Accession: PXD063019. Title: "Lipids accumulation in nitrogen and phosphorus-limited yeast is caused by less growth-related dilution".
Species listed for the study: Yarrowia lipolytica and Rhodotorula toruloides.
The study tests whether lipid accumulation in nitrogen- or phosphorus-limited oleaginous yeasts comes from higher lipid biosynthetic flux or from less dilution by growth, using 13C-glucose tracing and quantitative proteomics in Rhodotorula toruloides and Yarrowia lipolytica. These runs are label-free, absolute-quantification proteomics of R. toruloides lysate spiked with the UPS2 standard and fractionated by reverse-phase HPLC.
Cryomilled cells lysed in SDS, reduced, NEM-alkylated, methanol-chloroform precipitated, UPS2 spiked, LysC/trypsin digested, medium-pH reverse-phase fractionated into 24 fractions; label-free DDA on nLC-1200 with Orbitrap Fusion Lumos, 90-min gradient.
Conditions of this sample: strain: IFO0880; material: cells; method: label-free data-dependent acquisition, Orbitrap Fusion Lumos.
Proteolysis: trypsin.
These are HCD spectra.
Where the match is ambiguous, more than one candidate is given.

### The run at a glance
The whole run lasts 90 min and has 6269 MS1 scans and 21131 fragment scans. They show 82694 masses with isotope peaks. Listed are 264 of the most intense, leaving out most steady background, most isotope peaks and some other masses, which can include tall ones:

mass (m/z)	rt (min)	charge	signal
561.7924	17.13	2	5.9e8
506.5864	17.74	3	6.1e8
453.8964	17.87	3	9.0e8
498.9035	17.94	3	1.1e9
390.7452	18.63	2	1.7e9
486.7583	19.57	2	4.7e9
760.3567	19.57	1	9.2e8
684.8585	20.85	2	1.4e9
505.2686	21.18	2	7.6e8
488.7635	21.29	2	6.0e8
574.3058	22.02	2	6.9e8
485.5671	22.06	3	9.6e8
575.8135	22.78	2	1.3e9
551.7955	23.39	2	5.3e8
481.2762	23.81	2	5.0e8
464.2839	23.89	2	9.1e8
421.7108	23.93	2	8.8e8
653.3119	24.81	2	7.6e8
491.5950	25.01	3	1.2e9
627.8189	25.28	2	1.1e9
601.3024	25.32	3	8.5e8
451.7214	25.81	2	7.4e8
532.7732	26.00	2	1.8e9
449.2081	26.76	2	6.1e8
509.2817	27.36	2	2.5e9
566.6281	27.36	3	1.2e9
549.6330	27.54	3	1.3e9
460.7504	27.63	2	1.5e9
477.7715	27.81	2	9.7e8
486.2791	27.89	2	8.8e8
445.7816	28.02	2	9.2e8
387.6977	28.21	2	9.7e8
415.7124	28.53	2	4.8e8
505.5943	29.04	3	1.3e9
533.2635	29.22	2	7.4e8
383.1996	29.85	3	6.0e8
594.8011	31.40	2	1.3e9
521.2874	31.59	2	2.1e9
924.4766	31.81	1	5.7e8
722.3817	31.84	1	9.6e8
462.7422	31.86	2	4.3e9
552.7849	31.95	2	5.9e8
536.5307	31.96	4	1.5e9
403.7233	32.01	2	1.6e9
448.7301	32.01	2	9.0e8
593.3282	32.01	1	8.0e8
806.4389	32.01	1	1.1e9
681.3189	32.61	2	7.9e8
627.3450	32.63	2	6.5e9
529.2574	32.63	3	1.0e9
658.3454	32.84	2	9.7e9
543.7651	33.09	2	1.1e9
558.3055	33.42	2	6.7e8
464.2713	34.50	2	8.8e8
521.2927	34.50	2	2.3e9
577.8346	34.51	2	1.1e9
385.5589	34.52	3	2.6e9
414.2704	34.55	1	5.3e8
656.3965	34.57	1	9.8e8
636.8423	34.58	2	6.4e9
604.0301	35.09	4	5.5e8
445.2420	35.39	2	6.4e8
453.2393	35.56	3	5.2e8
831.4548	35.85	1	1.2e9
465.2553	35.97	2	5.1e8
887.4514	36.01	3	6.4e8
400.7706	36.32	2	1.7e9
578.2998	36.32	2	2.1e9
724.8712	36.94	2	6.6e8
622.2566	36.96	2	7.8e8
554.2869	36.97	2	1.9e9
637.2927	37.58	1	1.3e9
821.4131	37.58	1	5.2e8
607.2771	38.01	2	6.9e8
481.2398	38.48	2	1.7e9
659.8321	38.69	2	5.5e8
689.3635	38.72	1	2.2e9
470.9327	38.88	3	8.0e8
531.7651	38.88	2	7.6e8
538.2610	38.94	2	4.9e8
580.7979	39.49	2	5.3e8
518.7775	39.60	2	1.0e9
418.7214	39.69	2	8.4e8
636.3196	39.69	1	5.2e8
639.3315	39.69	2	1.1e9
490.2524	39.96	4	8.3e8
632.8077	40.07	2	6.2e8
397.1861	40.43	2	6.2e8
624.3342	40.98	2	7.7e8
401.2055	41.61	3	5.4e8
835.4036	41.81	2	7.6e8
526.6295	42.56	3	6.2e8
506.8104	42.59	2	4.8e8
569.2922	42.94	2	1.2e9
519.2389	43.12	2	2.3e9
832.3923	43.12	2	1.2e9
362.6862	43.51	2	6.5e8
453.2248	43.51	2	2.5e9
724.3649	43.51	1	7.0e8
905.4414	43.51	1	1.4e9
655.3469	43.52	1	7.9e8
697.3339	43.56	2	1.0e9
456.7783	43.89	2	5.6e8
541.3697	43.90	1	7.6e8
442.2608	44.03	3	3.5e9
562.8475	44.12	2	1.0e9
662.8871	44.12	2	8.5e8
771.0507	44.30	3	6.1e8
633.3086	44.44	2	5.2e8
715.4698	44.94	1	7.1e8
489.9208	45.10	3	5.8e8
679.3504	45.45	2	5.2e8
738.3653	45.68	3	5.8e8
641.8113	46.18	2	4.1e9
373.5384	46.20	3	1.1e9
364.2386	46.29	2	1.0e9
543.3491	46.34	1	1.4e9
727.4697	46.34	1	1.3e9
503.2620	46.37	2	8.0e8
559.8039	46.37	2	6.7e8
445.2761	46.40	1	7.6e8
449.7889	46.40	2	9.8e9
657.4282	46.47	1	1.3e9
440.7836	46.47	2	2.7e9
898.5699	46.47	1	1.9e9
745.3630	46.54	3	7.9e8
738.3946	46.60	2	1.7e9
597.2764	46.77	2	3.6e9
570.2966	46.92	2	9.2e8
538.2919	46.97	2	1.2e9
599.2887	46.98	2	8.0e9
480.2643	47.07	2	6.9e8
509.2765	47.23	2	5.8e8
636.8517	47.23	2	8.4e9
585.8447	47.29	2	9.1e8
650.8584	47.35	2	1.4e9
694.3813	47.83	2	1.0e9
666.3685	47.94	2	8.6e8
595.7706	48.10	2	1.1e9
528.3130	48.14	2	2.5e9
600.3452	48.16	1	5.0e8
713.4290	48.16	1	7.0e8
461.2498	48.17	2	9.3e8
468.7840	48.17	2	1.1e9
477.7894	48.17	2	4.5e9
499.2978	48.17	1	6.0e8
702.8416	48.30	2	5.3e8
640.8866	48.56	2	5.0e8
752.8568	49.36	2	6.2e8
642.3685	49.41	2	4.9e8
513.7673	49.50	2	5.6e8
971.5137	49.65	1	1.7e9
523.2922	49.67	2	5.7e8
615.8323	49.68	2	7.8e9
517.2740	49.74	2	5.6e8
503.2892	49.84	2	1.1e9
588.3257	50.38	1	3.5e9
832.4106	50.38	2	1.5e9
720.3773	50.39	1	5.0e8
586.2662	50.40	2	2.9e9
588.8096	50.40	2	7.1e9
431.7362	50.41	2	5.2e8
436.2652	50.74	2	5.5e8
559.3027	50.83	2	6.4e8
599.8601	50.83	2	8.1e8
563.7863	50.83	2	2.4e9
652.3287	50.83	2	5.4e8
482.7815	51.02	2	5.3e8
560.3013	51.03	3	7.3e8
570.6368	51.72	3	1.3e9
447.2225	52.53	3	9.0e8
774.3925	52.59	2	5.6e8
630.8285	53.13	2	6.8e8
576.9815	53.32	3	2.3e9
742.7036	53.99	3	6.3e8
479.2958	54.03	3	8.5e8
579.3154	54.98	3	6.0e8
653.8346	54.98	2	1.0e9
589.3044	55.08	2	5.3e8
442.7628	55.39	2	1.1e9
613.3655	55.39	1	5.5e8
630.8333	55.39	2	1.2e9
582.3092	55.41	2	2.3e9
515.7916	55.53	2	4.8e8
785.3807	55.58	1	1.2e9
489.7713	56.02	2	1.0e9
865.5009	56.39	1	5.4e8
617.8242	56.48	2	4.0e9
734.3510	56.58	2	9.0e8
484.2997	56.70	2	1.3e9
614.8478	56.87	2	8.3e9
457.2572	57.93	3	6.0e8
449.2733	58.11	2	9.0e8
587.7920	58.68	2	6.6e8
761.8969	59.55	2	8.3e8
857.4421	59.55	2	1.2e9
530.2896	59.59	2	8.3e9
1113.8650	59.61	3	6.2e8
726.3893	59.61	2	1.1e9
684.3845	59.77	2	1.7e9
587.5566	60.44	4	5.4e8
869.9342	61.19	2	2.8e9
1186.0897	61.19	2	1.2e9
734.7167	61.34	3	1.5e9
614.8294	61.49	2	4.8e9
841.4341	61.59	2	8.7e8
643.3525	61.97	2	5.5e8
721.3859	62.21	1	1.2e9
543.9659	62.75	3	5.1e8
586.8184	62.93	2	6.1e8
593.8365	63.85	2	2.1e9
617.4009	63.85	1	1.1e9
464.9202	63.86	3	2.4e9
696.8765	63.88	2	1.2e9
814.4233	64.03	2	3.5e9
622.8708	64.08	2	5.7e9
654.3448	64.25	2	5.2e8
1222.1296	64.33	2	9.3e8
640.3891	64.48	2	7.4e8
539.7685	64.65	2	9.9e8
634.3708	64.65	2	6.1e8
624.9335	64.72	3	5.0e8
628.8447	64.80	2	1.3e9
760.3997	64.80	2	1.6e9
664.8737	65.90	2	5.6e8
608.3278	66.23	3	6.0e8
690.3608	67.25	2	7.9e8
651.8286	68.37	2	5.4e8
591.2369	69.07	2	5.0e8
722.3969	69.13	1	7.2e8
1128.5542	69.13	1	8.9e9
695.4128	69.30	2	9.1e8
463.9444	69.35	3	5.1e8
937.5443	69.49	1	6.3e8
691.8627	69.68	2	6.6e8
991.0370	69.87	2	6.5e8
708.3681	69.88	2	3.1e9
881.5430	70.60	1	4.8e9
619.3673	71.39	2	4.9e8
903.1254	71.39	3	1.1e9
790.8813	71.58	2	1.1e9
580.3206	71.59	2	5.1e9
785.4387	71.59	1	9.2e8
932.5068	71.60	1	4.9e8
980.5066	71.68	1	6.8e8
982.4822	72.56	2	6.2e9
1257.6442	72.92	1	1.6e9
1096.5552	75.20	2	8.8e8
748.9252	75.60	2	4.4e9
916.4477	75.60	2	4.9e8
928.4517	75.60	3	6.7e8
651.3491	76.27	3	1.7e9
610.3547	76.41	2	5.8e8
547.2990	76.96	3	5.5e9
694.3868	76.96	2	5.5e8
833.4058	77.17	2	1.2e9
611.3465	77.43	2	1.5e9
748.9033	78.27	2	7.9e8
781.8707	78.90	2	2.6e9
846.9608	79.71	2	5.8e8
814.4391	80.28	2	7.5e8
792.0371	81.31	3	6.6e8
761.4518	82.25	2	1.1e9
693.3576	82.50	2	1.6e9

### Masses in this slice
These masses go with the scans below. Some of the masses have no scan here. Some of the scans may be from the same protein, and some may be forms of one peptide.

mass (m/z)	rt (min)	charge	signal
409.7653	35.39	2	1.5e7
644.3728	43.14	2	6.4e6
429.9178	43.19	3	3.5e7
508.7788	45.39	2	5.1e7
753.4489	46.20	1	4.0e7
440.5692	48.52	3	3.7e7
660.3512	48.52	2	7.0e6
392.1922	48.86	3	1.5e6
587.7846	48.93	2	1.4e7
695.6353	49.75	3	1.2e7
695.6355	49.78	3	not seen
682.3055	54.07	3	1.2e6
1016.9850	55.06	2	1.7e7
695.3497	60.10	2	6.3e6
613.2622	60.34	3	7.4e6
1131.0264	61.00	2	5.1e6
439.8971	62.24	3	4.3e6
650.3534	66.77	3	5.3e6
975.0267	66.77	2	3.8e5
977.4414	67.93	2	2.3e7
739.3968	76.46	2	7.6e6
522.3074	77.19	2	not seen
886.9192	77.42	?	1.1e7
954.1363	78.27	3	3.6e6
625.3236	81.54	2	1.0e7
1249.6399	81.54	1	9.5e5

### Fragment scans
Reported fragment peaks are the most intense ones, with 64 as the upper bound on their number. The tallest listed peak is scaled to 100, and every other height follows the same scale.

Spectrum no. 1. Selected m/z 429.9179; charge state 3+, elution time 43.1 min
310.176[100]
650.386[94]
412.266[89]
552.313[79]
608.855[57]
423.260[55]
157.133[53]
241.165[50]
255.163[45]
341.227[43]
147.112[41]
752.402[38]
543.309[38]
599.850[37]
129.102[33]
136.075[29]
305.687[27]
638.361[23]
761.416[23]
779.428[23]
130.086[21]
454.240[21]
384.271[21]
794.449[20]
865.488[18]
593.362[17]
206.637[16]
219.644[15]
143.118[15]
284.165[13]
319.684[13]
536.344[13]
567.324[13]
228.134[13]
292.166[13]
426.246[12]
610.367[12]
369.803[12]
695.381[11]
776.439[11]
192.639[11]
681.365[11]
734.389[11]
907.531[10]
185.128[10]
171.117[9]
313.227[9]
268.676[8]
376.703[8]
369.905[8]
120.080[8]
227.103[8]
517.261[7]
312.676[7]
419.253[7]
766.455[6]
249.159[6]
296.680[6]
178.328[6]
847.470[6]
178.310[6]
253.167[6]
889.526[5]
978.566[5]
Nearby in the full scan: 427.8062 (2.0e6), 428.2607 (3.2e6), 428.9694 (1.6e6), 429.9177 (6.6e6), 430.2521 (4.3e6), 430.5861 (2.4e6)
Candidates:
- ALRAPEGGLIYK - 99%
Peak annotations: 129.102 [y1-H2O], 130.086 [y1-NH3], 136.075 [imm(Y)], 147.112 [y1], 157.133 [a2], 171.117 [b3++], 185.128 [b2], 206.637 [b4++], 227.103 [int. PE], 228.134 [int. GGL], 255.163 [b5++], 268.676 [y4++], 292.166 [y2-H2O], 310.176 [y2], 319.684 [b6++], 341.227 [b3], 376.703 [b8++], 384.271 [a4], 412.266 [b4], 423.260 [y3], 454.240 [int. RAPE], 536.344 [y4], 543.309 [y10-H2O++], 552.313 [y10++], 593.362 [y5], 599.850 [y11-H2O++], 608.855 [y11++], 610.367 [a6], 638.361 [b6], 650.386 [y6], 695.381 [b7], 734.389 [b8-H2O], 752.402 [b8], 761.416 [y7-H2O], 779.428 [y7], 847.470 [b9-H2O], 865.488 [b9], 978.566 [b10]

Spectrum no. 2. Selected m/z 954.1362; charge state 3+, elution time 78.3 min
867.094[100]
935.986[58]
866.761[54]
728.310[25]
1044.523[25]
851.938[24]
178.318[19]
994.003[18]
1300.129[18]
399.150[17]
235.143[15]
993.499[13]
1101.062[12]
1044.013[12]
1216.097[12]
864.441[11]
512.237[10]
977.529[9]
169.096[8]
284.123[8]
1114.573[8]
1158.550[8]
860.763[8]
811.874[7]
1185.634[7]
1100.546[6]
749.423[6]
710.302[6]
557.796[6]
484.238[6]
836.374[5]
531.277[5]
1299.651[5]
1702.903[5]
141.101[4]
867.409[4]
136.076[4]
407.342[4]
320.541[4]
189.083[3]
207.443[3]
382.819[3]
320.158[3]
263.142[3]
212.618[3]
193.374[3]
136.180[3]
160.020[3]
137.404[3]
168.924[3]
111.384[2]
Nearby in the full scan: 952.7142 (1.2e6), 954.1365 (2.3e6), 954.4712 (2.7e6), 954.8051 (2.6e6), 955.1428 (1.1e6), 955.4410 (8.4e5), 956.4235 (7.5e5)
Candidates: unknown

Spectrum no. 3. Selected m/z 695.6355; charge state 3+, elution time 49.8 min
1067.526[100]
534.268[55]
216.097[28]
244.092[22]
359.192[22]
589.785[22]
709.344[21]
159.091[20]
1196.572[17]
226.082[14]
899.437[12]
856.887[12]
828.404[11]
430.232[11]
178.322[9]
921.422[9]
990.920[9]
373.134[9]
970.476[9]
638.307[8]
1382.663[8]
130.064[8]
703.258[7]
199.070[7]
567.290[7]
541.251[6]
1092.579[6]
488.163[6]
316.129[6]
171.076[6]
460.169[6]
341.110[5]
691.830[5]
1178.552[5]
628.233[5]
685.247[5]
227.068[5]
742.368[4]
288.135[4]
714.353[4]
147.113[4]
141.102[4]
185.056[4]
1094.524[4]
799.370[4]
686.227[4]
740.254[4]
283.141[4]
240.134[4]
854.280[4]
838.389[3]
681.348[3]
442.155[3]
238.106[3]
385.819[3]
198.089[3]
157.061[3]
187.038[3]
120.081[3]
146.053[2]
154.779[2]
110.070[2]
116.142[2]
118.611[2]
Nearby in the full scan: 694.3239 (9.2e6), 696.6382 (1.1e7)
Candidates:
- NEEDNTWEPAANFHAPDK - 99%
Peak annotations: 110.070 [imm(H)], 120.081 [imm(F)], 147.113 [y1], 159.091 [imm(W)], 216.097 [a2], 226.082 [b2-H2O], 227.068 [b2-NH3], 240.134 [int. PAA], 244.092 [b2], 288.135 [int. TW], 316.129 [int. WE], 359.192 [y3], 373.134 [b3], 430.232 [y4], 460.169 [a4], 488.163 [b4], 534.268 [y10++], 567.290 [y5], 589.785 [y11-H2O++], 638.307 [int. PAANFH], 685.247 [b6-H2O], 686.227 [b6-NH3], 691.830 [y12++], 703.258 [b6], 714.353 [y6], 799.370 [y14++], 828.404 [y7], 856.887 [y15++], 899.437 [y8], 921.422 [y16++], 970.476 [y9], 1067.526 [y10], 1178.552 [y11-H2O], 1196.572 [y11], 1382.663 [y12]

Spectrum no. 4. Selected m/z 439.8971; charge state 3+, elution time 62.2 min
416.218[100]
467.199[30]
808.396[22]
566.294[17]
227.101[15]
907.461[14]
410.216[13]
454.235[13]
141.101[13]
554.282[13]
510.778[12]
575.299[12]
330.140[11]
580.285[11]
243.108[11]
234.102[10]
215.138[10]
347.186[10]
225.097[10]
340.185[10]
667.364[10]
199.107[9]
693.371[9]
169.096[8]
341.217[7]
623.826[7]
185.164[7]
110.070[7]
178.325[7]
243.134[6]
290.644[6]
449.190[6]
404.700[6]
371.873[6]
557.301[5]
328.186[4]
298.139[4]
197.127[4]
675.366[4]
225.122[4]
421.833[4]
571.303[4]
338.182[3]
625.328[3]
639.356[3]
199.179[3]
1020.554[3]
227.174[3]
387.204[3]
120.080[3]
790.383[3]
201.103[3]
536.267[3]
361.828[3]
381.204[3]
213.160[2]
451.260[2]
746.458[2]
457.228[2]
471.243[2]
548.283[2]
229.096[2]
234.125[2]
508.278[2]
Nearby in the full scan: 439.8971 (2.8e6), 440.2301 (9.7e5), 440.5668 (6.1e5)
Candidates:
- APELVDLIHSHS - 99%
Peak annotations: 110.070 [imm(H)], 141.101 [a2], 169.096 [b2], 185.164 [int. LV-CO], 199.107 [int. PE-CO], 199.179 [int. LI-CO], 213.160 [int. LV], 215.138 [int. EL-CO], 225.097 [y2-H2O], 225.122 [int. EL-H2O], 227.101 [int. PE], 227.174 [int. LI], 234.102 [y4++], 243.108 [y2], 243.134 [int. EL], 290.644 [y5++], 298.139 [b3], 328.186 [int. LVD], 330.140 [y3], 338.182 [y6-H2O++], 340.185 [int. PEL], 347.186 [y6++], 404.700 [y7++], 416.218 [y11+++], 449.190 [y4-H2O], 454.235 [y8++], 457.228 [int. ELVD], 467.199 [y4], 510.778 [y9++], 554.282 [int. PELVD], 566.294 [y10-H2O++], 575.299 [y10++], 580.285 [y5], 623.826 [y11++], 625.328 [b6], 667.364 [int. PELVDL], 675.366 [y6-H2O], 693.371 [y6], 790.383 [y7-H2O], 808.396 [y7], 907.461 [y8], 1020.554 [y9]

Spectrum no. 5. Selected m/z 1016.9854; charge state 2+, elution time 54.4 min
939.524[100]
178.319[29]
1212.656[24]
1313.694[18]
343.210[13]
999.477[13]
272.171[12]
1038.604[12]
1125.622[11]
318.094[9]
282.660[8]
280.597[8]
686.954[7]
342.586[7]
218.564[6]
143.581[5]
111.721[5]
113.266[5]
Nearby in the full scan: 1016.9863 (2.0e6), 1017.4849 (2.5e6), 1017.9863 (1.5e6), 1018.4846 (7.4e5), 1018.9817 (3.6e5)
Candidates:
- DSDVDSTTSSVPASEIVAPR - 90%
Peak annotations: 272.171 [y2], 318.094 [b3], 343.210 [y3], 939.524 [y9], 1038.604 [y10], 1125.622 [y11], 1212.656 [y12], 1313.694 [y13]

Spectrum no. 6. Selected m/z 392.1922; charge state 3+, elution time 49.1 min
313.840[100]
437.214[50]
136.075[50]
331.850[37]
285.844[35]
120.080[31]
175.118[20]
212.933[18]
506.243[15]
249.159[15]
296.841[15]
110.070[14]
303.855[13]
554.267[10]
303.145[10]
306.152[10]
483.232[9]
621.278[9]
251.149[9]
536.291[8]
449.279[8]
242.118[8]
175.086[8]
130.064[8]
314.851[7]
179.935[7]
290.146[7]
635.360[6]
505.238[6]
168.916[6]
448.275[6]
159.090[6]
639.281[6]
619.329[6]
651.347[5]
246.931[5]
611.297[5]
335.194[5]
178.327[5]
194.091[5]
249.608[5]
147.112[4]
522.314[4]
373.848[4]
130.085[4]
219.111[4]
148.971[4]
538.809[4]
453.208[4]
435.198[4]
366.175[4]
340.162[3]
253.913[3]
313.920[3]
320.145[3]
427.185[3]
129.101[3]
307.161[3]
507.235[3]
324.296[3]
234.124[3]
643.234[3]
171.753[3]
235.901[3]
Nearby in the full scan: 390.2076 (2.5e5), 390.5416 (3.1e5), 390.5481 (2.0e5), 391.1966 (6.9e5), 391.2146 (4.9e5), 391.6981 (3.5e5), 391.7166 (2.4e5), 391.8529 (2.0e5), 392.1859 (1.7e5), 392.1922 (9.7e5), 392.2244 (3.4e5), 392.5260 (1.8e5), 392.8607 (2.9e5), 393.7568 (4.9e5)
Candidates:
- LHDSWVFDR - 99%
Peak annotations: 110.070 [imm(H)], 120.080 [imm(F)], 159.090 [imm(W)], 175.118 [y1], 219.111 [y3++], 251.149 [b2], 290.146 [y2], 320.145 [b5++], 366.175 [b3], 435.198 [b4-H2O], 437.214 [y3], 453.208 [b4], 536.291 [y4], 621.278 [b5-H2O], 639.281 [b5]

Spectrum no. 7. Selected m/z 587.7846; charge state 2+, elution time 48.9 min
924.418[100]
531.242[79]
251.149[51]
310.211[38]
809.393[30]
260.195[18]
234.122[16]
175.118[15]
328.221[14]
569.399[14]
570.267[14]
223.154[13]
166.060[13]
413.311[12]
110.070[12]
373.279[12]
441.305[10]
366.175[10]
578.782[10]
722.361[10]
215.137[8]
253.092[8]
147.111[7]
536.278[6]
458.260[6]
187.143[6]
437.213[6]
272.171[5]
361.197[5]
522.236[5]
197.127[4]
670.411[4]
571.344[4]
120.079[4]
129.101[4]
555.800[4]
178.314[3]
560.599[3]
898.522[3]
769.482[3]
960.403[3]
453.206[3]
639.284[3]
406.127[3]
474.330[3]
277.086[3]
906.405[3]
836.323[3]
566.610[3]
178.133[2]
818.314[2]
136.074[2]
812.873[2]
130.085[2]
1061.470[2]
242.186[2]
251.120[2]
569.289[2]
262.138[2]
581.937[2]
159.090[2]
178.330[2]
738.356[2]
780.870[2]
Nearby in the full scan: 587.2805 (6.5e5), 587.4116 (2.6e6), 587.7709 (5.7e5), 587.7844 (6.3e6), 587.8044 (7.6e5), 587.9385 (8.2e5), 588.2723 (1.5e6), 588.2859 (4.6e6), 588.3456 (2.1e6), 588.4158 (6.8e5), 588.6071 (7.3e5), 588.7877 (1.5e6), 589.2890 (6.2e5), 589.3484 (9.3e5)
The same neutral mass as scan 6, in a different charge state and at about the same time. Recurring here: scan 6's b2, b3, b4, b5, y1, y3 and y4.
Candidates:
- LHDSWVFDR - 99%
Peak annotations: 110.070 [imm(H)], 120.079 [imm(F)], 159.090 [imm(W)], 175.118 [y1], 223.154 [a2], 251.149 [b2], 253.092 [int. HD], 366.175 [b3], 437.213 [y3], 453.206 [b4], 522.236 [y8-H2O++], 531.242 [y8++], 536.278 [y4], 578.782 [precursor-H2O++], 639.284 [b5], 722.361 [y5], 738.356 [b6], 809.393 [y6], 906.405 [y7-H2O], 924.418 [y7], 1061.470 [y8]

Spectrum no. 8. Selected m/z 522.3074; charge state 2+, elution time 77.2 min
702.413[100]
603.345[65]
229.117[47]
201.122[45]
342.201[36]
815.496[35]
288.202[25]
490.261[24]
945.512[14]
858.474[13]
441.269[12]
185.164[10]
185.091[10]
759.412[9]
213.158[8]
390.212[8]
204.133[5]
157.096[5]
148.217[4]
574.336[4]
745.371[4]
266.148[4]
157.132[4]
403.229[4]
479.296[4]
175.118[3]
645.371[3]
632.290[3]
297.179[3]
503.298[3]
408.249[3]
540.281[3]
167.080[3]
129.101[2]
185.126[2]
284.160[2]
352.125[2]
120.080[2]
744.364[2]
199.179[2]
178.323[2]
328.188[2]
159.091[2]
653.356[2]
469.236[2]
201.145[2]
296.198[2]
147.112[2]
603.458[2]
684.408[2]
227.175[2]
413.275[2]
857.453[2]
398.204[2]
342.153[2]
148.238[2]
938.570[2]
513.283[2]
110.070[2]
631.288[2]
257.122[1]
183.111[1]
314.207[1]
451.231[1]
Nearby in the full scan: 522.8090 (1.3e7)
Candidates:
- DLIVLSDLR - 99%
Peak annotations: 175.118 [y1], 185.164 [int. IV-CO], 199.179 [int. LI-CO], 201.122 [a2], 213.158 [int. IV], 227.175 [int. LI], 229.117 [b2], 288.202 [y2], 314.207 [a3], 342.201 [b3], 403.229 [y3], 408.249 [y7++], 413.275 [a4], 441.269 [b4], 490.261 [y4], 603.345 [y5], 702.413 [y6], 815.496 [y7]

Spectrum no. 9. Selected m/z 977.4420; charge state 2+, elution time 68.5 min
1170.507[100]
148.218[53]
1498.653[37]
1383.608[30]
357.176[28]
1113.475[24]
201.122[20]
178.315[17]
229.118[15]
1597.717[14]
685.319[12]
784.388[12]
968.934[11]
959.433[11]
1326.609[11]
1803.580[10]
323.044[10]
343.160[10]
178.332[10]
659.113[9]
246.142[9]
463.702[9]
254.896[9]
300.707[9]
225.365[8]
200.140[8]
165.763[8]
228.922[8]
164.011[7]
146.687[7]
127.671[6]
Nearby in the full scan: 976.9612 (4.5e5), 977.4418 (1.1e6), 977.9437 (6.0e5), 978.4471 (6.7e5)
Candidates:
- DIQVDGGVGPGTVGC[Nethylmaleimide]C[Nethylmaleimide]AR - 90%
Peak annotations: 201.122 [a2], 229.118 [b2], 343.160 [int. QVD], 357.176 [b3], 685.319 [b7], 784.388 [b8], 968.934 [precursor-NH3++], 1113.475 [y9], 1170.507 [y10], 1326.609 [y12], 1383.608 [y13], 1498.653 [y14], 1597.717 [y15]

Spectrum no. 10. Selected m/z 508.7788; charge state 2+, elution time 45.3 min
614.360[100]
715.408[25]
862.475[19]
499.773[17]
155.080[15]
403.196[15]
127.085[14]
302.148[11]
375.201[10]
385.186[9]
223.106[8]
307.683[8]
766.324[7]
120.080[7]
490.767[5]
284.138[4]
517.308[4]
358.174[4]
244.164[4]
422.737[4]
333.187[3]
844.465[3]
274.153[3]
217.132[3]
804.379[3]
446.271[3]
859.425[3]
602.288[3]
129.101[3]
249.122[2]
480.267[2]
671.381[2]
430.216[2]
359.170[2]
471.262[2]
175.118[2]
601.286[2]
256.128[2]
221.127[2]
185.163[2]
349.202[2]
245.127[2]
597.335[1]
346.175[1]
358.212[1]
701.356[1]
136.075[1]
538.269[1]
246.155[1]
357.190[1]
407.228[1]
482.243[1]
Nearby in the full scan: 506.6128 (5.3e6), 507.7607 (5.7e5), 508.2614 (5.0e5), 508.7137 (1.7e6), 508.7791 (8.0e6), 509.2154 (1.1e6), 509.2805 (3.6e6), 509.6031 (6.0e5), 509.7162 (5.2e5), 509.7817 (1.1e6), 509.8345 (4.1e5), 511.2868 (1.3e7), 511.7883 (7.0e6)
Candidates:
- GPFTPAISAR - 99%
Peak annotations: 120.080 [imm(F)], 127.085 [a2], 155.080 [b2], 175.118 [y1], 217.132 [int. PF-CO], 221.127 [int. FT-CO], 245.127 [int. PF], 246.155 [y2], 249.122 [int. FT], 274.153 [a3], 284.138 [b3-H2O], 302.148 [b3], 307.683 [y6++], 333.187 [y3], 346.175 [int. PFT], 349.202 [y7-H2O++], 375.201 [a4], 385.186 [b4-H2O], 403.196 [b4], 422.737 [y8-H2O++], 446.271 [y4], 471.262 [y9-H2O++], 480.267 [y9++], 482.243 [b5-H2O], 499.773 [precursor-H2O++], 517.308 [y5], 597.335 [y6-NH3], 614.360 [y6], 715.408 [y7], 844.465 [y8-H2O], 862.475 [y8]

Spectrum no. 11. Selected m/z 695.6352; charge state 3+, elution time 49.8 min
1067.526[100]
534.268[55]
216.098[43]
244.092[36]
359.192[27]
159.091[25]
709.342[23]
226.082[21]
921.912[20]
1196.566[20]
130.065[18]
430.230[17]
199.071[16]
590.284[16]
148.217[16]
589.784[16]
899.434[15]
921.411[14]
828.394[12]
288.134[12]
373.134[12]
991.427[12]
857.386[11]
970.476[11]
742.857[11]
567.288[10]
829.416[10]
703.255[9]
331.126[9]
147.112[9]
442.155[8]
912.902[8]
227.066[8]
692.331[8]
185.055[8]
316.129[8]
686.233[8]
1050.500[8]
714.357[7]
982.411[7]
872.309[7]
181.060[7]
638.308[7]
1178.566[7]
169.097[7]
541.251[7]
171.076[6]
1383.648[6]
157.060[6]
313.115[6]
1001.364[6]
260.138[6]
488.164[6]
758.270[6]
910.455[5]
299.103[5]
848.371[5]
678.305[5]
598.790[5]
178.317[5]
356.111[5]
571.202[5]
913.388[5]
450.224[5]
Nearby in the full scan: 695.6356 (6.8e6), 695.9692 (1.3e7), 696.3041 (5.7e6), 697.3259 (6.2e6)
Same precursor as scan 3 and at about the same time. Shared peaks include scan 3's y6, y7, y8, y9, y10, y10++, y11 and y16++.
Candidates:
- NEEDNTWEPAANFHAPDK - 99%
Peak annotations: 147.112 [y1], 159.091 [imm(W)], 169.097 [int. PA], 216.098 [a2], 226.082 [b2-H2O], 227.066 [b2-NH3], 244.092 [b2], 260.138 [int. TW-CO], 288.134 [int. TW], 313.115 [int. DNT-H2O], 316.129 [int. WE], 331.126 [int. DNT], 356.111 [b3-NH3], 359.192 [y3], 373.134 [b3], 430.230 [y4], 450.224 [y8++], 488.164 [b4], 534.268 [y10++], 567.288 [y5], 589.784 [y11-H2O++], 590.284 [y11-NH3++], 598.790 [y11++], 638.308 [int. PAANFH], 686.233 [b6-NH3], 703.255 [b6], 714.357 [y6], 828.394 [y7], 848.371 [y15-NH3++], 872.309 [b7-NH3], 899.434 [y8], 912.902 [y16-NH3++], 921.411 [y16++], 921.912 [y16++ 13C], 970.476 [y9], 1001.364 [b8-NH3], 1050.500 [y10-NH3], 1067.526 [y10], 1178.566 [y11-H2O], 1196.566 [y11]

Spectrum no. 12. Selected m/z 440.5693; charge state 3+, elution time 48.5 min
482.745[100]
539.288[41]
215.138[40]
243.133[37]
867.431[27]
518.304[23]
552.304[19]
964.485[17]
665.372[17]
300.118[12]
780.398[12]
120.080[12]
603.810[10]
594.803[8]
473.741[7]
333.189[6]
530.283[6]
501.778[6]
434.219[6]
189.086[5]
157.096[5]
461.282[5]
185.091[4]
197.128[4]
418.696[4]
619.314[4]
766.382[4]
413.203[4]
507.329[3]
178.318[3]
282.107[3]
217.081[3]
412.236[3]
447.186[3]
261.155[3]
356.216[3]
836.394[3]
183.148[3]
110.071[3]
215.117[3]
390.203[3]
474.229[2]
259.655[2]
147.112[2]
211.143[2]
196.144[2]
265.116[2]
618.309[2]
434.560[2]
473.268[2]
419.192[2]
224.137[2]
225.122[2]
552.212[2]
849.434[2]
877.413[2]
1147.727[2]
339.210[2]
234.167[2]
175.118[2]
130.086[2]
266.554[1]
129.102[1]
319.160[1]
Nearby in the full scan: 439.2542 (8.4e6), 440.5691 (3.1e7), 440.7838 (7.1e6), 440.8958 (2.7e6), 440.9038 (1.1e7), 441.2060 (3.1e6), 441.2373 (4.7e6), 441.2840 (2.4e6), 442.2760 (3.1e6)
Candidates:
- IELPSDFGASRK - 99%
Peak annotations: 120.080 [imm(F)], 129.102 [y1-H2O], 130.086 [y1-NH3], 147.112 [y1], 157.096 [int. PS-CO], 183.148 [int. LP-CO], 185.091 [int. PS], 211.143 [int. LP], 215.138 [a2], 225.122 [b2-H2O], 243.133 [b2], 259.655 [y5++], 282.107 [int. PSD-H2O], 300.118 [int. PSD], 333.189 [y6++], 356.216 [b3], 413.203 [int. LPSD], 434.219 [y8++], 447.186 [int. PSDF], 461.282 [y4], 473.741 [y9-H2O++], 474.229 [y9-NH3++], 482.745 [y9++], 518.304 [y5], 530.283 [y10-H2O++], 539.288 [y10++], 594.803 [y11-H2O++], 603.810 [y11++], 665.372 [y6], 780.398 [y7], 867.431 [y8], 964.485 [y9]

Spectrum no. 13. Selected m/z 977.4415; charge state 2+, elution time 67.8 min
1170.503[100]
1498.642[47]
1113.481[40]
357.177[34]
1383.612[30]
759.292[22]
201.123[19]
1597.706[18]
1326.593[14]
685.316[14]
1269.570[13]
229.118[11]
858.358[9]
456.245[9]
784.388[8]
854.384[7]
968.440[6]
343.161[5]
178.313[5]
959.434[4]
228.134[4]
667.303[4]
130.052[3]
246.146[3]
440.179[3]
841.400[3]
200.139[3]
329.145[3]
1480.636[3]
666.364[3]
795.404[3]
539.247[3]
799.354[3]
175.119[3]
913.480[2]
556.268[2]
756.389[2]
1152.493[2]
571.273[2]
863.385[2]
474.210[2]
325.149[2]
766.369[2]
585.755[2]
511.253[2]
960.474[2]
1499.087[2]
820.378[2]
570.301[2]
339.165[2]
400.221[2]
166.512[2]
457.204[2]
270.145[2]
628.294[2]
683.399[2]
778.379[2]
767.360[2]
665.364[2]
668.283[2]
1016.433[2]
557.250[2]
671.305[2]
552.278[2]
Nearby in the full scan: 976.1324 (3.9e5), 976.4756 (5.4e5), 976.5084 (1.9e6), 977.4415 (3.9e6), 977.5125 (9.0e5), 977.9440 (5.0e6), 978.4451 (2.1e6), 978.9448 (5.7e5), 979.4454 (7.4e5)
Same precursor as scan 9. Recurring here: that scan's b7, b8, y9, y10, y12, y13, y14 and y15.
Candidates:
- DIQVDGGVGPGTVGC[Nethylmaleimide]C[Nethylmaleimide]AR - 99%
Peak annotations: 175.119 [y1], 200.139 [int. QV-CO], 201.123 [a2], 228.134 [int. QV], 229.118 [b2], 329.145 [int. VDGG], 339.165 [b3-H2O], 343.161 [int. QVD], 357.177 [b3], 456.245 [b4], 474.210 [y3], 557.250 [y9++], 571.273 [b5], 585.755 [y10++], 628.294 [b6], 667.303 [b7-H2O], 668.283 [b7-NH3], 685.316 [b7], 756.389 [a8], 759.292 [y5], 766.369 [b8-H2O], 767.360 [b8-NH3], 784.388 [b8], 799.354 [y15++], 841.400 [b9], 854.384 [y16-H2O++], 858.358 [y6], 863.385 [y16++], 968.440 [precursor-H2O++], 1016.433 [y8], 1113.481 [y9], 1152.493 [y10-H2O], 1170.503 [y10], 1269.570 [y11], 1326.593 [y12], 1383.612 [y13], 1480.636 [y14-H2O], 1498.642 [y14], 1597.706 [y15]

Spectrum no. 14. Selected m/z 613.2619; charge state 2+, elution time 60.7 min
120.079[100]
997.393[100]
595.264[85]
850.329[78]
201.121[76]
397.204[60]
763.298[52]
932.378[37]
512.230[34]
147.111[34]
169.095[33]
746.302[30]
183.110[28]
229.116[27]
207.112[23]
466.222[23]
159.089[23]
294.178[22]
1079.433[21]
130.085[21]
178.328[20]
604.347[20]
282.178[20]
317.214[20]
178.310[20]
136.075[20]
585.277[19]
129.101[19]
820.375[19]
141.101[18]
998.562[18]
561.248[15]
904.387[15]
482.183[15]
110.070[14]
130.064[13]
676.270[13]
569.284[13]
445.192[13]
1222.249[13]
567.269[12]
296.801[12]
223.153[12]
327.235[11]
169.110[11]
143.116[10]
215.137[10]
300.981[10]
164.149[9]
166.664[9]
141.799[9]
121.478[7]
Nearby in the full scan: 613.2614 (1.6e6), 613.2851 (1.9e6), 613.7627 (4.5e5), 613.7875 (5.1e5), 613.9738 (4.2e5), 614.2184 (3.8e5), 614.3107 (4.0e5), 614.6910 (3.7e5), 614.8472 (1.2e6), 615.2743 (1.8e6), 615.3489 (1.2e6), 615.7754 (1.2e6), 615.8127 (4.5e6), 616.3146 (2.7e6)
Candidates:
- EVFSSDC[Nethylmaleimide]WK - 98%
Peak annotations: 120.079 [imm(F)], 129.101 [y1-H2O], 130.085 [y1-NH3], 147.111 [y1], 159.089 [imm(W)], 201.121 [a2], 229.116 [b2], 561.248 [y3], 676.270 [y4], 763.298 [y5], 850.329 [y6], 997.393 [y7], 1079.433 [y8-NH3]

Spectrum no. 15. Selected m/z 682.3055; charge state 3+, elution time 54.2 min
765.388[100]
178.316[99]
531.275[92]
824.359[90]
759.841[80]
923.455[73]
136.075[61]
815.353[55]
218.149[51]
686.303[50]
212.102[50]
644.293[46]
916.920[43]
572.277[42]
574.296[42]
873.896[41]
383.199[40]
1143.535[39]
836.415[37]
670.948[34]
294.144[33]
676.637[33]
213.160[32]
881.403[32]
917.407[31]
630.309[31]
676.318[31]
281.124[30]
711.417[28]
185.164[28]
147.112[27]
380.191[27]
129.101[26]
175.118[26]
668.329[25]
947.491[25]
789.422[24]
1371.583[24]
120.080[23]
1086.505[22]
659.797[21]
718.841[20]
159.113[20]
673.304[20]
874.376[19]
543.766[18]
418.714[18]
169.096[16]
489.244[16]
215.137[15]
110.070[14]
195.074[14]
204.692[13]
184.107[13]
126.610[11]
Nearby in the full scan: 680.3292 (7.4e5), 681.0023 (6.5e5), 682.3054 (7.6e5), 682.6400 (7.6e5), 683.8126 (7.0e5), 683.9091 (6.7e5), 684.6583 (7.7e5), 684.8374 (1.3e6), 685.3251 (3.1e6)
Candidates:
- NPSVEFC[Nethylmaleimide]GYSAPHPSEAK - 99%
Peak annotations: 110.070 [imm(H)], 120.080 [imm(F)], 129.101 [y1-H2O], 136.075 [imm(Y)], 147.112 [y1], 169.096 [int. AP], 184.107 [a2], 195.074 [b2-NH3], 212.102 [b2], 218.149 [y2], 281.124 [b3-H2O], 380.191 [b4-H2O], 383.199 [y7++], 418.714 [y8++], 531.275 [y5], 543.766 [y10++], 572.277 [y11++], 644.293 [y17+++], 668.329 [y6], 676.637 [precursor-NH3+++], 686.303 [y12++], 759.841 [y13++], 765.388 [y7], 815.353 [y14-H2O++], 824.359 [y14++], 836.415 [y8], 873.896 [y15++], 917.407 [y16++], 923.455 [y9], 1086.505 [y10], 1143.535 [y11], 1371.583 [y12]

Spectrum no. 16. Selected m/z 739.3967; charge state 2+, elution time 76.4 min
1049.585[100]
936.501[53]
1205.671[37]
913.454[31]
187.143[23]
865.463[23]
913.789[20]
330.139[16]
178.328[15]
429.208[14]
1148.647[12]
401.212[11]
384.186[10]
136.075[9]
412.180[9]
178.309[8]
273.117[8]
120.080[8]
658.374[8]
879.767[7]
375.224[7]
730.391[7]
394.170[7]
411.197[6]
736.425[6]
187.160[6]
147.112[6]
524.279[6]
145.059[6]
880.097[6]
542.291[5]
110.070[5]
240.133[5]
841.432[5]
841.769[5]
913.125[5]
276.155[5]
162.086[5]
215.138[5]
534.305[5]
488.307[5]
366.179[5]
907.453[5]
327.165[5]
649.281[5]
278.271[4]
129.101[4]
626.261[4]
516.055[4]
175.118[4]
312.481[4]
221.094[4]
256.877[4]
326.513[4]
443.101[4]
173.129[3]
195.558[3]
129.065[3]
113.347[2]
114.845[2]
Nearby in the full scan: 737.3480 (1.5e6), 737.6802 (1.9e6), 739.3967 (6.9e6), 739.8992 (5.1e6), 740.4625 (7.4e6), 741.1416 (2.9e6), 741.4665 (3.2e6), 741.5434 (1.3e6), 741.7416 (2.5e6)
Candidates:
- SGQGVLAEFTLVEK - 99%
Peak annotations: 120.080 [imm(F)], 129.101 [y1-H2O], 145.059 [b2], 147.112 [y1], 187.143 [int. TL-CO], 215.138 [int. TL], 273.117 [b3], 276.155 [y2], 330.139 [b4], 375.224 [y3], 401.212 [a5], 411.197 [b5-H2O], 412.180 [b5-NH3], 429.208 [b5], 488.307 [y4], 524.279 [b6-H2O], 542.291 [b6], 730.391 [precursor-H2O++], 736.425 [y6], 865.463 [y7], 936.501 [y8], 1049.585 [y9], 1148.647 [y10], 1205.671 [y11]

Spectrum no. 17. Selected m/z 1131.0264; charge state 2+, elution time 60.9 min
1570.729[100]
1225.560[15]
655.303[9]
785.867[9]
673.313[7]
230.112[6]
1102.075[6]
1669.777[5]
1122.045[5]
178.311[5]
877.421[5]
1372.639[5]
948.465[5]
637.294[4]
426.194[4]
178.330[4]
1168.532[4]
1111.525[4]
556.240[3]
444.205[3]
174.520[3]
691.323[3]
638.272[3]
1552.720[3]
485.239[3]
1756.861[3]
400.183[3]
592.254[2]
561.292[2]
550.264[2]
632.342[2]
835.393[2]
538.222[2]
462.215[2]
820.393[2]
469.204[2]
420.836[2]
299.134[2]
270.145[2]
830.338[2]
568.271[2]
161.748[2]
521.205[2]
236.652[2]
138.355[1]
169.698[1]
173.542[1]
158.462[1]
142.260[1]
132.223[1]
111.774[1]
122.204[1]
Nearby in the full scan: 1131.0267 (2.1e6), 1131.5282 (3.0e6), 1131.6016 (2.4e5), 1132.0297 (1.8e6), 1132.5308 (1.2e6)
Candidates:
- TQSTSSVPTFGGYAGGMAGTVER - 99%
Peak annotations: 230.112 [b2], 299.134 [b3-H2O], 400.183 [b4-H2O], 561.292 [y5], 592.254 [b6], 632.342 [y6], 673.313 [b7-H2O], 691.323 [b7], 785.867 [y16++], 820.393 [y8], 835.393 [y17++], 877.421 [y9], 948.465 [y10], 1111.525 [y11], 1122.045 [precursor-H2O++], 1168.532 [y12], 1225.560 [y13], 1372.639 [y14], 1552.720 [y16-H2O], 1570.729 [y16], 1669.777 [y17], 1756.861 [y18]

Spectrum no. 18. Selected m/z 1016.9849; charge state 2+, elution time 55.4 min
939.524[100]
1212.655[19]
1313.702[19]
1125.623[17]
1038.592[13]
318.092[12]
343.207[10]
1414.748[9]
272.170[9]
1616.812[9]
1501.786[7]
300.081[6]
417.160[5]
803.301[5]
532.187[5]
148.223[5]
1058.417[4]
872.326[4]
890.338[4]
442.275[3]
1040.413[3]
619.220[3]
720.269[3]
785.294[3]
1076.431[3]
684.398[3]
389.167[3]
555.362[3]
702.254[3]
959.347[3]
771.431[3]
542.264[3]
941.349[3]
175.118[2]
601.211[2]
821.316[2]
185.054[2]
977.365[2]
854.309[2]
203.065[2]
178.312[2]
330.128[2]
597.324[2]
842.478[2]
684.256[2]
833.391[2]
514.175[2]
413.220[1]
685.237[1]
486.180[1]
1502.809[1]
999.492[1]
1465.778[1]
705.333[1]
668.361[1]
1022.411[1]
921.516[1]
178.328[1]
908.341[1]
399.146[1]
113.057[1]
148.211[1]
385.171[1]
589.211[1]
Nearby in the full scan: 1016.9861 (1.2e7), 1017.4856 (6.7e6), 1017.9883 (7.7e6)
Same precursor as scan 5. The peaks in common include that scan's b3, y2, y3, y9, y10, y11, y12 and y13.
Candidates:
- DSDVDSTTSSVPASEIVAPR - 99%
Peak annotations: 175.118 [y1], 185.054 [b2-H2O], 203.065 [b2], 272.170 [y2], 300.081 [b3-H2O], 318.092 [b3], 330.128 [int. DVD], 343.207 [y3], 385.171 [int. PASE], 389.167 [a4], 399.146 [b4-H2O], 417.160 [b4], 442.275 [y4], 514.175 [b5-H2O], 532.187 [b5], 555.362 [y5], 597.324 [int. PASEIV], 601.211 [b6-H2O], 619.220 [b6], 684.398 [y6], 702.254 [b7-H2O], 720.269 [b7], 771.431 [y7], 803.301 [b8-H2O], 821.316 [b8], 842.478 [y8], 890.338 [b9-H2O], 908.341 [b9], 921.516 [y9-H2O], 939.524 [y9], 977.365 [b10-H2O], 1038.592 [y10], 1076.431 [b11-H2O], 1125.623 [y11], 1212.655 [y12], 1313.702 [y13], 1414.748 [y14], 1501.786 [y15], 1616.812 [y16]

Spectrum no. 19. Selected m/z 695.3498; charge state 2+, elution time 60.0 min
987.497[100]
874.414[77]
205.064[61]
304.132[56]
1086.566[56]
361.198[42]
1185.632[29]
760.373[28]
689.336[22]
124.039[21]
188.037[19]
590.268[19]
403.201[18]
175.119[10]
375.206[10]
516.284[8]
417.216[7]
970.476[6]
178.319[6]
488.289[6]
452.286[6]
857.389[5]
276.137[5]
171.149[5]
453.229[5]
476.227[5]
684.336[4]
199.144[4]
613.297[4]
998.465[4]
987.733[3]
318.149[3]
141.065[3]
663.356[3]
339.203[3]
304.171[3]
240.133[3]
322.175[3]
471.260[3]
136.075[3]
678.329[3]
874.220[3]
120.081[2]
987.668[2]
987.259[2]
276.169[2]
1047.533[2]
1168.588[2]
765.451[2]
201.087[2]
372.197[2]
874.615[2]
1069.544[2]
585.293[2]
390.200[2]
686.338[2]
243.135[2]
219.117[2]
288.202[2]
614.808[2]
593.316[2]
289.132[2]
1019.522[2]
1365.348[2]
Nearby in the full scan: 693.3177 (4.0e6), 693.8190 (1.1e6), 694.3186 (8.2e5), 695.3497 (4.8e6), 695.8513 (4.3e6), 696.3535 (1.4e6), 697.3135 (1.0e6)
Candidates:
- GM[Oxidation]VVLNAVNDWR - 99%
Peak annotations: 141.065 [b2-CH4SO], 171.149 [int. VV-CO], 175.119 [y1], 199.144 [int. VV], 205.064 [b2], 240.133 [b3-CH4SO], 276.137 [a3], 304.132 [b3], 339.203 [b4-CH4SO], 361.198 [y2], 375.206 [a4], 403.201 [b4], 452.286 [b5-CH4SO], 476.227 [y3], 488.289 [a5], 516.284 [b5], 590.268 [y4], 593.316 [y10++], 613.297 [b6-NH3], 663.356 [precursor-CH4SO++], 684.336 [b7-NH3], 686.338 [precursor-H2O++], 689.336 [y5], 760.373 [y6], 857.389 [y7-NH3], 874.414 [y7], 970.476 [y8-NH3], 987.497 [y8], 1069.544 [y9-NH3], 1086.566 [y9], 1185.632 [y10]

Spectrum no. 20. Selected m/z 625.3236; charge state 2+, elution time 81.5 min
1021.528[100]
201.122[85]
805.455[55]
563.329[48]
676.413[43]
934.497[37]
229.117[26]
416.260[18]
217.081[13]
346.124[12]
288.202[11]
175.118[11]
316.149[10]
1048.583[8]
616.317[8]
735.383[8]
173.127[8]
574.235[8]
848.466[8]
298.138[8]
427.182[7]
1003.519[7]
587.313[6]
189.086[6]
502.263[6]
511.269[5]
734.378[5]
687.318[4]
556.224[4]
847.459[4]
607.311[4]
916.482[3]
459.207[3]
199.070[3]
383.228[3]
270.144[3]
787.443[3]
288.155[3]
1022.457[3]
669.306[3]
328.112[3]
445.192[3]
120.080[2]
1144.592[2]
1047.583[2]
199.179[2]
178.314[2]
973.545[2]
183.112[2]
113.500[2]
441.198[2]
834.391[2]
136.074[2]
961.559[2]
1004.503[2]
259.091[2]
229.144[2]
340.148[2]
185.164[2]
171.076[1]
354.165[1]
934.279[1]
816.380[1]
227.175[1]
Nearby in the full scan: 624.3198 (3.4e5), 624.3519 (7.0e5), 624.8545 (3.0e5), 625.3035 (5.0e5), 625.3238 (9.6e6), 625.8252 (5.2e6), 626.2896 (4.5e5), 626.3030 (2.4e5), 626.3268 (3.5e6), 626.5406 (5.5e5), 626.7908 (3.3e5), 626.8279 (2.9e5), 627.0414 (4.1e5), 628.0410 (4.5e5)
Candidates:
- DLSEELFQLR - 99%
Peak annotations: 120.080 [imm(F)], 175.118 [y1], 189.086 [int. SE-CO], 199.070 [int. SE-H2O], 201.122 [a2], 217.081 [int. SE], 229.117 [b2], 259.091 [int. EE], 288.155 [a3], 288.202 [y2], 298.138 [b3-H2O], 316.149 [b3], 328.112 [int. SEE-H2O], 346.124 [int. SEE], 416.260 [y3], 427.182 [b4-H2O], 445.192 [b4], 459.207 [int. LSEE], 502.263 [y8-H2O++], 511.269 [y8++], 556.224 [b5-H2O], 563.329 [y4], 574.235 [b5], 616.317 [precursor-H2O++], 669.306 [b6-H2O], 676.413 [y5], 687.318 [b6], 787.443 [y6-H2O], 805.455 [y6], 816.380 [b7-H2O], 834.391 [b7], 916.482 [y7-H2O], 934.497 [y7], 1003.519 [y8-H2O], 1004.503 [y8-NH3], 1021.528 [y8]
Likely co-fragmented peptide: SISILFPDSLR (2+, m/z 624.35): 587.313 [y5], 734.378 [y6], 847.459 [y7], 1047.583 [y9]

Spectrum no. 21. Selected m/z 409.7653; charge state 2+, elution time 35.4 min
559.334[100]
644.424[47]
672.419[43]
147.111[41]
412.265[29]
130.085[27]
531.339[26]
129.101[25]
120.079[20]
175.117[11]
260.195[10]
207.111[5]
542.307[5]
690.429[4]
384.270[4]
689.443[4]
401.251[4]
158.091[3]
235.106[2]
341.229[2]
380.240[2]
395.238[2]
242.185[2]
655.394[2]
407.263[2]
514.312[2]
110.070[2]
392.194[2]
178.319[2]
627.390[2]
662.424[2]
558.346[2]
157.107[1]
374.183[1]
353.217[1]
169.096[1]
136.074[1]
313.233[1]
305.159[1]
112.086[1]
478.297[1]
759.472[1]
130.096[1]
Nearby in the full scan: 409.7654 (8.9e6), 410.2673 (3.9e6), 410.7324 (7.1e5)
Candidates:
- RAIAFIK - 98%
Peak annotations: 112.086 [imm(R-NH3)], 120.079 [imm(F)], 129.101 [y1-H2O], 130.085 [y1-NH3], 147.111 [y1], 242.185 [y2-H2O], 260.195 [y2], 313.233 [a3], 341.229 [b3], 384.270 [a4], 395.238 [b4-NH3], 401.251 [precursor-NH3++], 407.263 [y3], 412.265 [b4], 478.297 [y4], 531.339 [a5], 542.307 [b5-NH3], 559.334 [b5], 644.424 [a6], 655.394 [b6-NH3], 662.424 [y6], 672.419 [b6]

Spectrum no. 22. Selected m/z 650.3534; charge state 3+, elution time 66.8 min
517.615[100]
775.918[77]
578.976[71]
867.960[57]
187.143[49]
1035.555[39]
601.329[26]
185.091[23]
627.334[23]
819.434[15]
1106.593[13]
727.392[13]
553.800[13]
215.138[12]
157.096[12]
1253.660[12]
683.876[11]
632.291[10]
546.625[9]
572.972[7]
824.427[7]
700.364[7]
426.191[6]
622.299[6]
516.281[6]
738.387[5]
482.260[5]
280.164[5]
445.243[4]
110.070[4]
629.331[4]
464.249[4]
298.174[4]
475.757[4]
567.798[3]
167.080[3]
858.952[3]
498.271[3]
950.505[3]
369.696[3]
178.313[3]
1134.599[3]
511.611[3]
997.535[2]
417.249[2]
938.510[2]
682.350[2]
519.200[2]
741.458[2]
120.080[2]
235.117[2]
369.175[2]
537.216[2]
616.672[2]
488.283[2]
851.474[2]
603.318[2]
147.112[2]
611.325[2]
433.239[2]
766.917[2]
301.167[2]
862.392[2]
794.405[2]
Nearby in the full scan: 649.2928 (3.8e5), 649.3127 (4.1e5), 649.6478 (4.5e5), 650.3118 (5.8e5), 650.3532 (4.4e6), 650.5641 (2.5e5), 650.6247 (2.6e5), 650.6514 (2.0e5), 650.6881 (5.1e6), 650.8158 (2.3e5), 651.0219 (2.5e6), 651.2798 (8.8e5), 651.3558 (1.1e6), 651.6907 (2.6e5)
Candidates:
- TLPSPSLFAPSLHPASQAK - 99%
Peak annotations: 110.070 [imm(H)], 120.080 [imm(F)], 147.112 [y1], 157.096 [int. PS-CO], 167.080 [int. PS-H2O], 185.091 [int. PS], 187.143 [a2], 215.138 [b2], 235.117 [int. HP], 280.164 [int. LPS-H2O], 298.174 [int. LPS], 301.167 [y6++], 369.175 [int. PSPS], 369.696 [y7++], 433.239 [y4], 445.243 [int. PSLF], 482.260 [int. PSPSL], 516.281 [int. PSLFA], 546.625 [y16+++], 553.800 [y11++], 578.976 [y17+++], 601.329 [y6], 616.672 [y18+++], 627.334 [y12++], 629.331 [int. PSPSLF], 683.876 [y13++], 727.392 [y14++], 738.387 [y7], 766.917 [y15-H2O++], 775.918 [y15++], 819.434 [y16++], 851.474 [y8], 858.952 [y17-H2O++], 867.960 [y17++], 938.510 [y9], 1035.555 [y10], 1106.593 [y11], 1253.660 [y12]

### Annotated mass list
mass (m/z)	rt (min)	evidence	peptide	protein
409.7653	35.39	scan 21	RAIAFIK	GAF domain-containing protein (A0A0K3CAH2)
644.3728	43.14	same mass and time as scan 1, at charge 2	ALRAPEGGLIYK	GAF domain-containing protein (A0A0K3CAH2)
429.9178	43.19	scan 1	ALRAPEGGLIYK	GAF domain-containing protein (A0A0K3CAH2)
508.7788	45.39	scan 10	GPFTPAISAR	Nucleotide-sugar transporter-domain containing protein (A0A2T0A7G2)
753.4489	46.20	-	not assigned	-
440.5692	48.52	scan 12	IELPSDFGASRK	Protein BFR2 (A0A0K3CCM1)
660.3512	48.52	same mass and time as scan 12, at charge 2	IELPSDFGASRK	Protein BFR2 (A0A0K3CCM1)
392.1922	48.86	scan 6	LHDSWVFDR	Peptidyl-prolyl cis-trans isomerase (A0A0K3CA44)
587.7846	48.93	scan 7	LHDSWVFDR	Peptidyl-prolyl cis-trans isomerase (A0A0K3CA44)
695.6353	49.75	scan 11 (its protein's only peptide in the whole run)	NEEDNTWEPAANFHAPDK	BY PROTMAP: gi|472580654|gb|EMS18438.1| Chromo domain containing protein [Rhodosporidium toruloides NP11] gi|647397141|emb|CDR39941.1| RHTO0S04e12310g1_1 [Rhodosporidium toruloides] (A0A0K3CIL0) (rests on one peptide)
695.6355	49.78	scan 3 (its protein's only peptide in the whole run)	NEEDNTWEPAANFHAPDK	BY PROTMAP: gi|472580654|gb|EMS18438.1| Chromo domain containing protein [Rhodosporidium toruloides NP11] gi|647397141|emb|CDR39941.1| RHTO0S04e12310g1_1 [Rhodosporidium toruloides] (A0A0K3CIL0) (rests on one peptide)
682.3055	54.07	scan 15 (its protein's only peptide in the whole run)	NPSVEFC[Nethylmaleimide]GYSAPHPSEAK	DNA-directed RNA polymerases I and III subunit RPAC2 (A0A511KAR3) (rests on one peptide)
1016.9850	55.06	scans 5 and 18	DSDVDSTTSSVPASEIVAPR	GAF domain-containing protein (A0A0K3CAH2)
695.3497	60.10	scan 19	GM[Oxidation]VVLNAVNDWR	GAF domain-containing protein (A0A0K3CAH2)
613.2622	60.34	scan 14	EVFSSDC[Nethylmaleimide]WK	Nucleotide-sugar transporter-domain containing protein (A0A2T0A7G2)
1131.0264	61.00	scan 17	TQSTSSVPTFGGYAGGMAGTVER	HTH CENPB-type domain-containing protein (A0A0K3CNR3)
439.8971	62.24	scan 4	APELVDLIHSHS	Ribulose-phosphate 3-epimerase (A0A0K3CK46)
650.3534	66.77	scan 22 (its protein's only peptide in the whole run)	TLPSPSLFAPSLHPASQAK	Uncharacterized protein (A0A2S9ZX54) (rests on one peptide)
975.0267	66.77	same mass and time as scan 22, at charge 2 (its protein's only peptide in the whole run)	TLPSPSLFAPSLHPASQAK	Uncharacterized protein (A0A2S9ZX54) (rests on one peptide)
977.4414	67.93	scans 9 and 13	DIQVDGGVGPGTVGC[Nethylmaleimide]C[Nethylmaleimide]AR	Ribulose-phosphate 3-epimerase (A0A0K3CK46)
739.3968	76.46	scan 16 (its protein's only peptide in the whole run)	SGQGVLAEFTLVEK	BY PROTMAP: gi|472584807|gb|EMS22382.1| zinc alcohol dehydrogenase [Rhodosporidium toruloides NP11] gi|647401058|emb|CDR47012.1| RHTO0S13e04698g1_1 [Rhodosporidium toruloides] (A0A0K3CW43) (rests on one peptide)
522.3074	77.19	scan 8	DLIVLSDLR	HTH CENPB-type domain-containing protein (A0A0K3CNR3)
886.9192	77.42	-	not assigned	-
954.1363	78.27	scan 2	not assigned	-
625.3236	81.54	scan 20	DLSEELFQLR	Protein BFR2 (A0A0K3CCM1)
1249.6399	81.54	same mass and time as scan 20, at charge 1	DLSEELFQLR	Protein BFR2 (A0A0K3CCM1)

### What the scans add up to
- Scans 1, 5, 18, 19 and 21: 4 peptides of GAF domain-containing protein (FGENESH: predicted gene_2.570, A0A0K3CAH2). These scans cover residues 98-104, 332-343, 505-524 and 609-620 of its 686 residues.
- Scans 4, 9 and 13: 2 peptides of Ribulose-phosphate 3-epimerase (FGENESH: predicted gene_8.496, A0A0K3CK46). These scans cover residues 106-117 and 177-194 of its 239 residues.
- Scans 8 and 17: 2 peptides of HTH CENPB-type domain-containing protein (FGENESH: predicted gene_14.44, A0A0K3CNR3). These scans cover residues 927-935 and 1001-1023 of its 1042 residues.
- Scans 10 and 14: 2 peptides of Nucleotide-sugar transporter-domain containing protein (AAT19DRAFT_15507, A0A2T0A7G2). These scans cover residues 116-124 and 388-397 of its 573 residues.
- Scans 12 and 20: 2 peptides of Protein BFR2 (FGENESH: predicted gene_1.777, A0A0K3CCM1). These scans cover residues 238-247 and 257-268 of its 519 residues.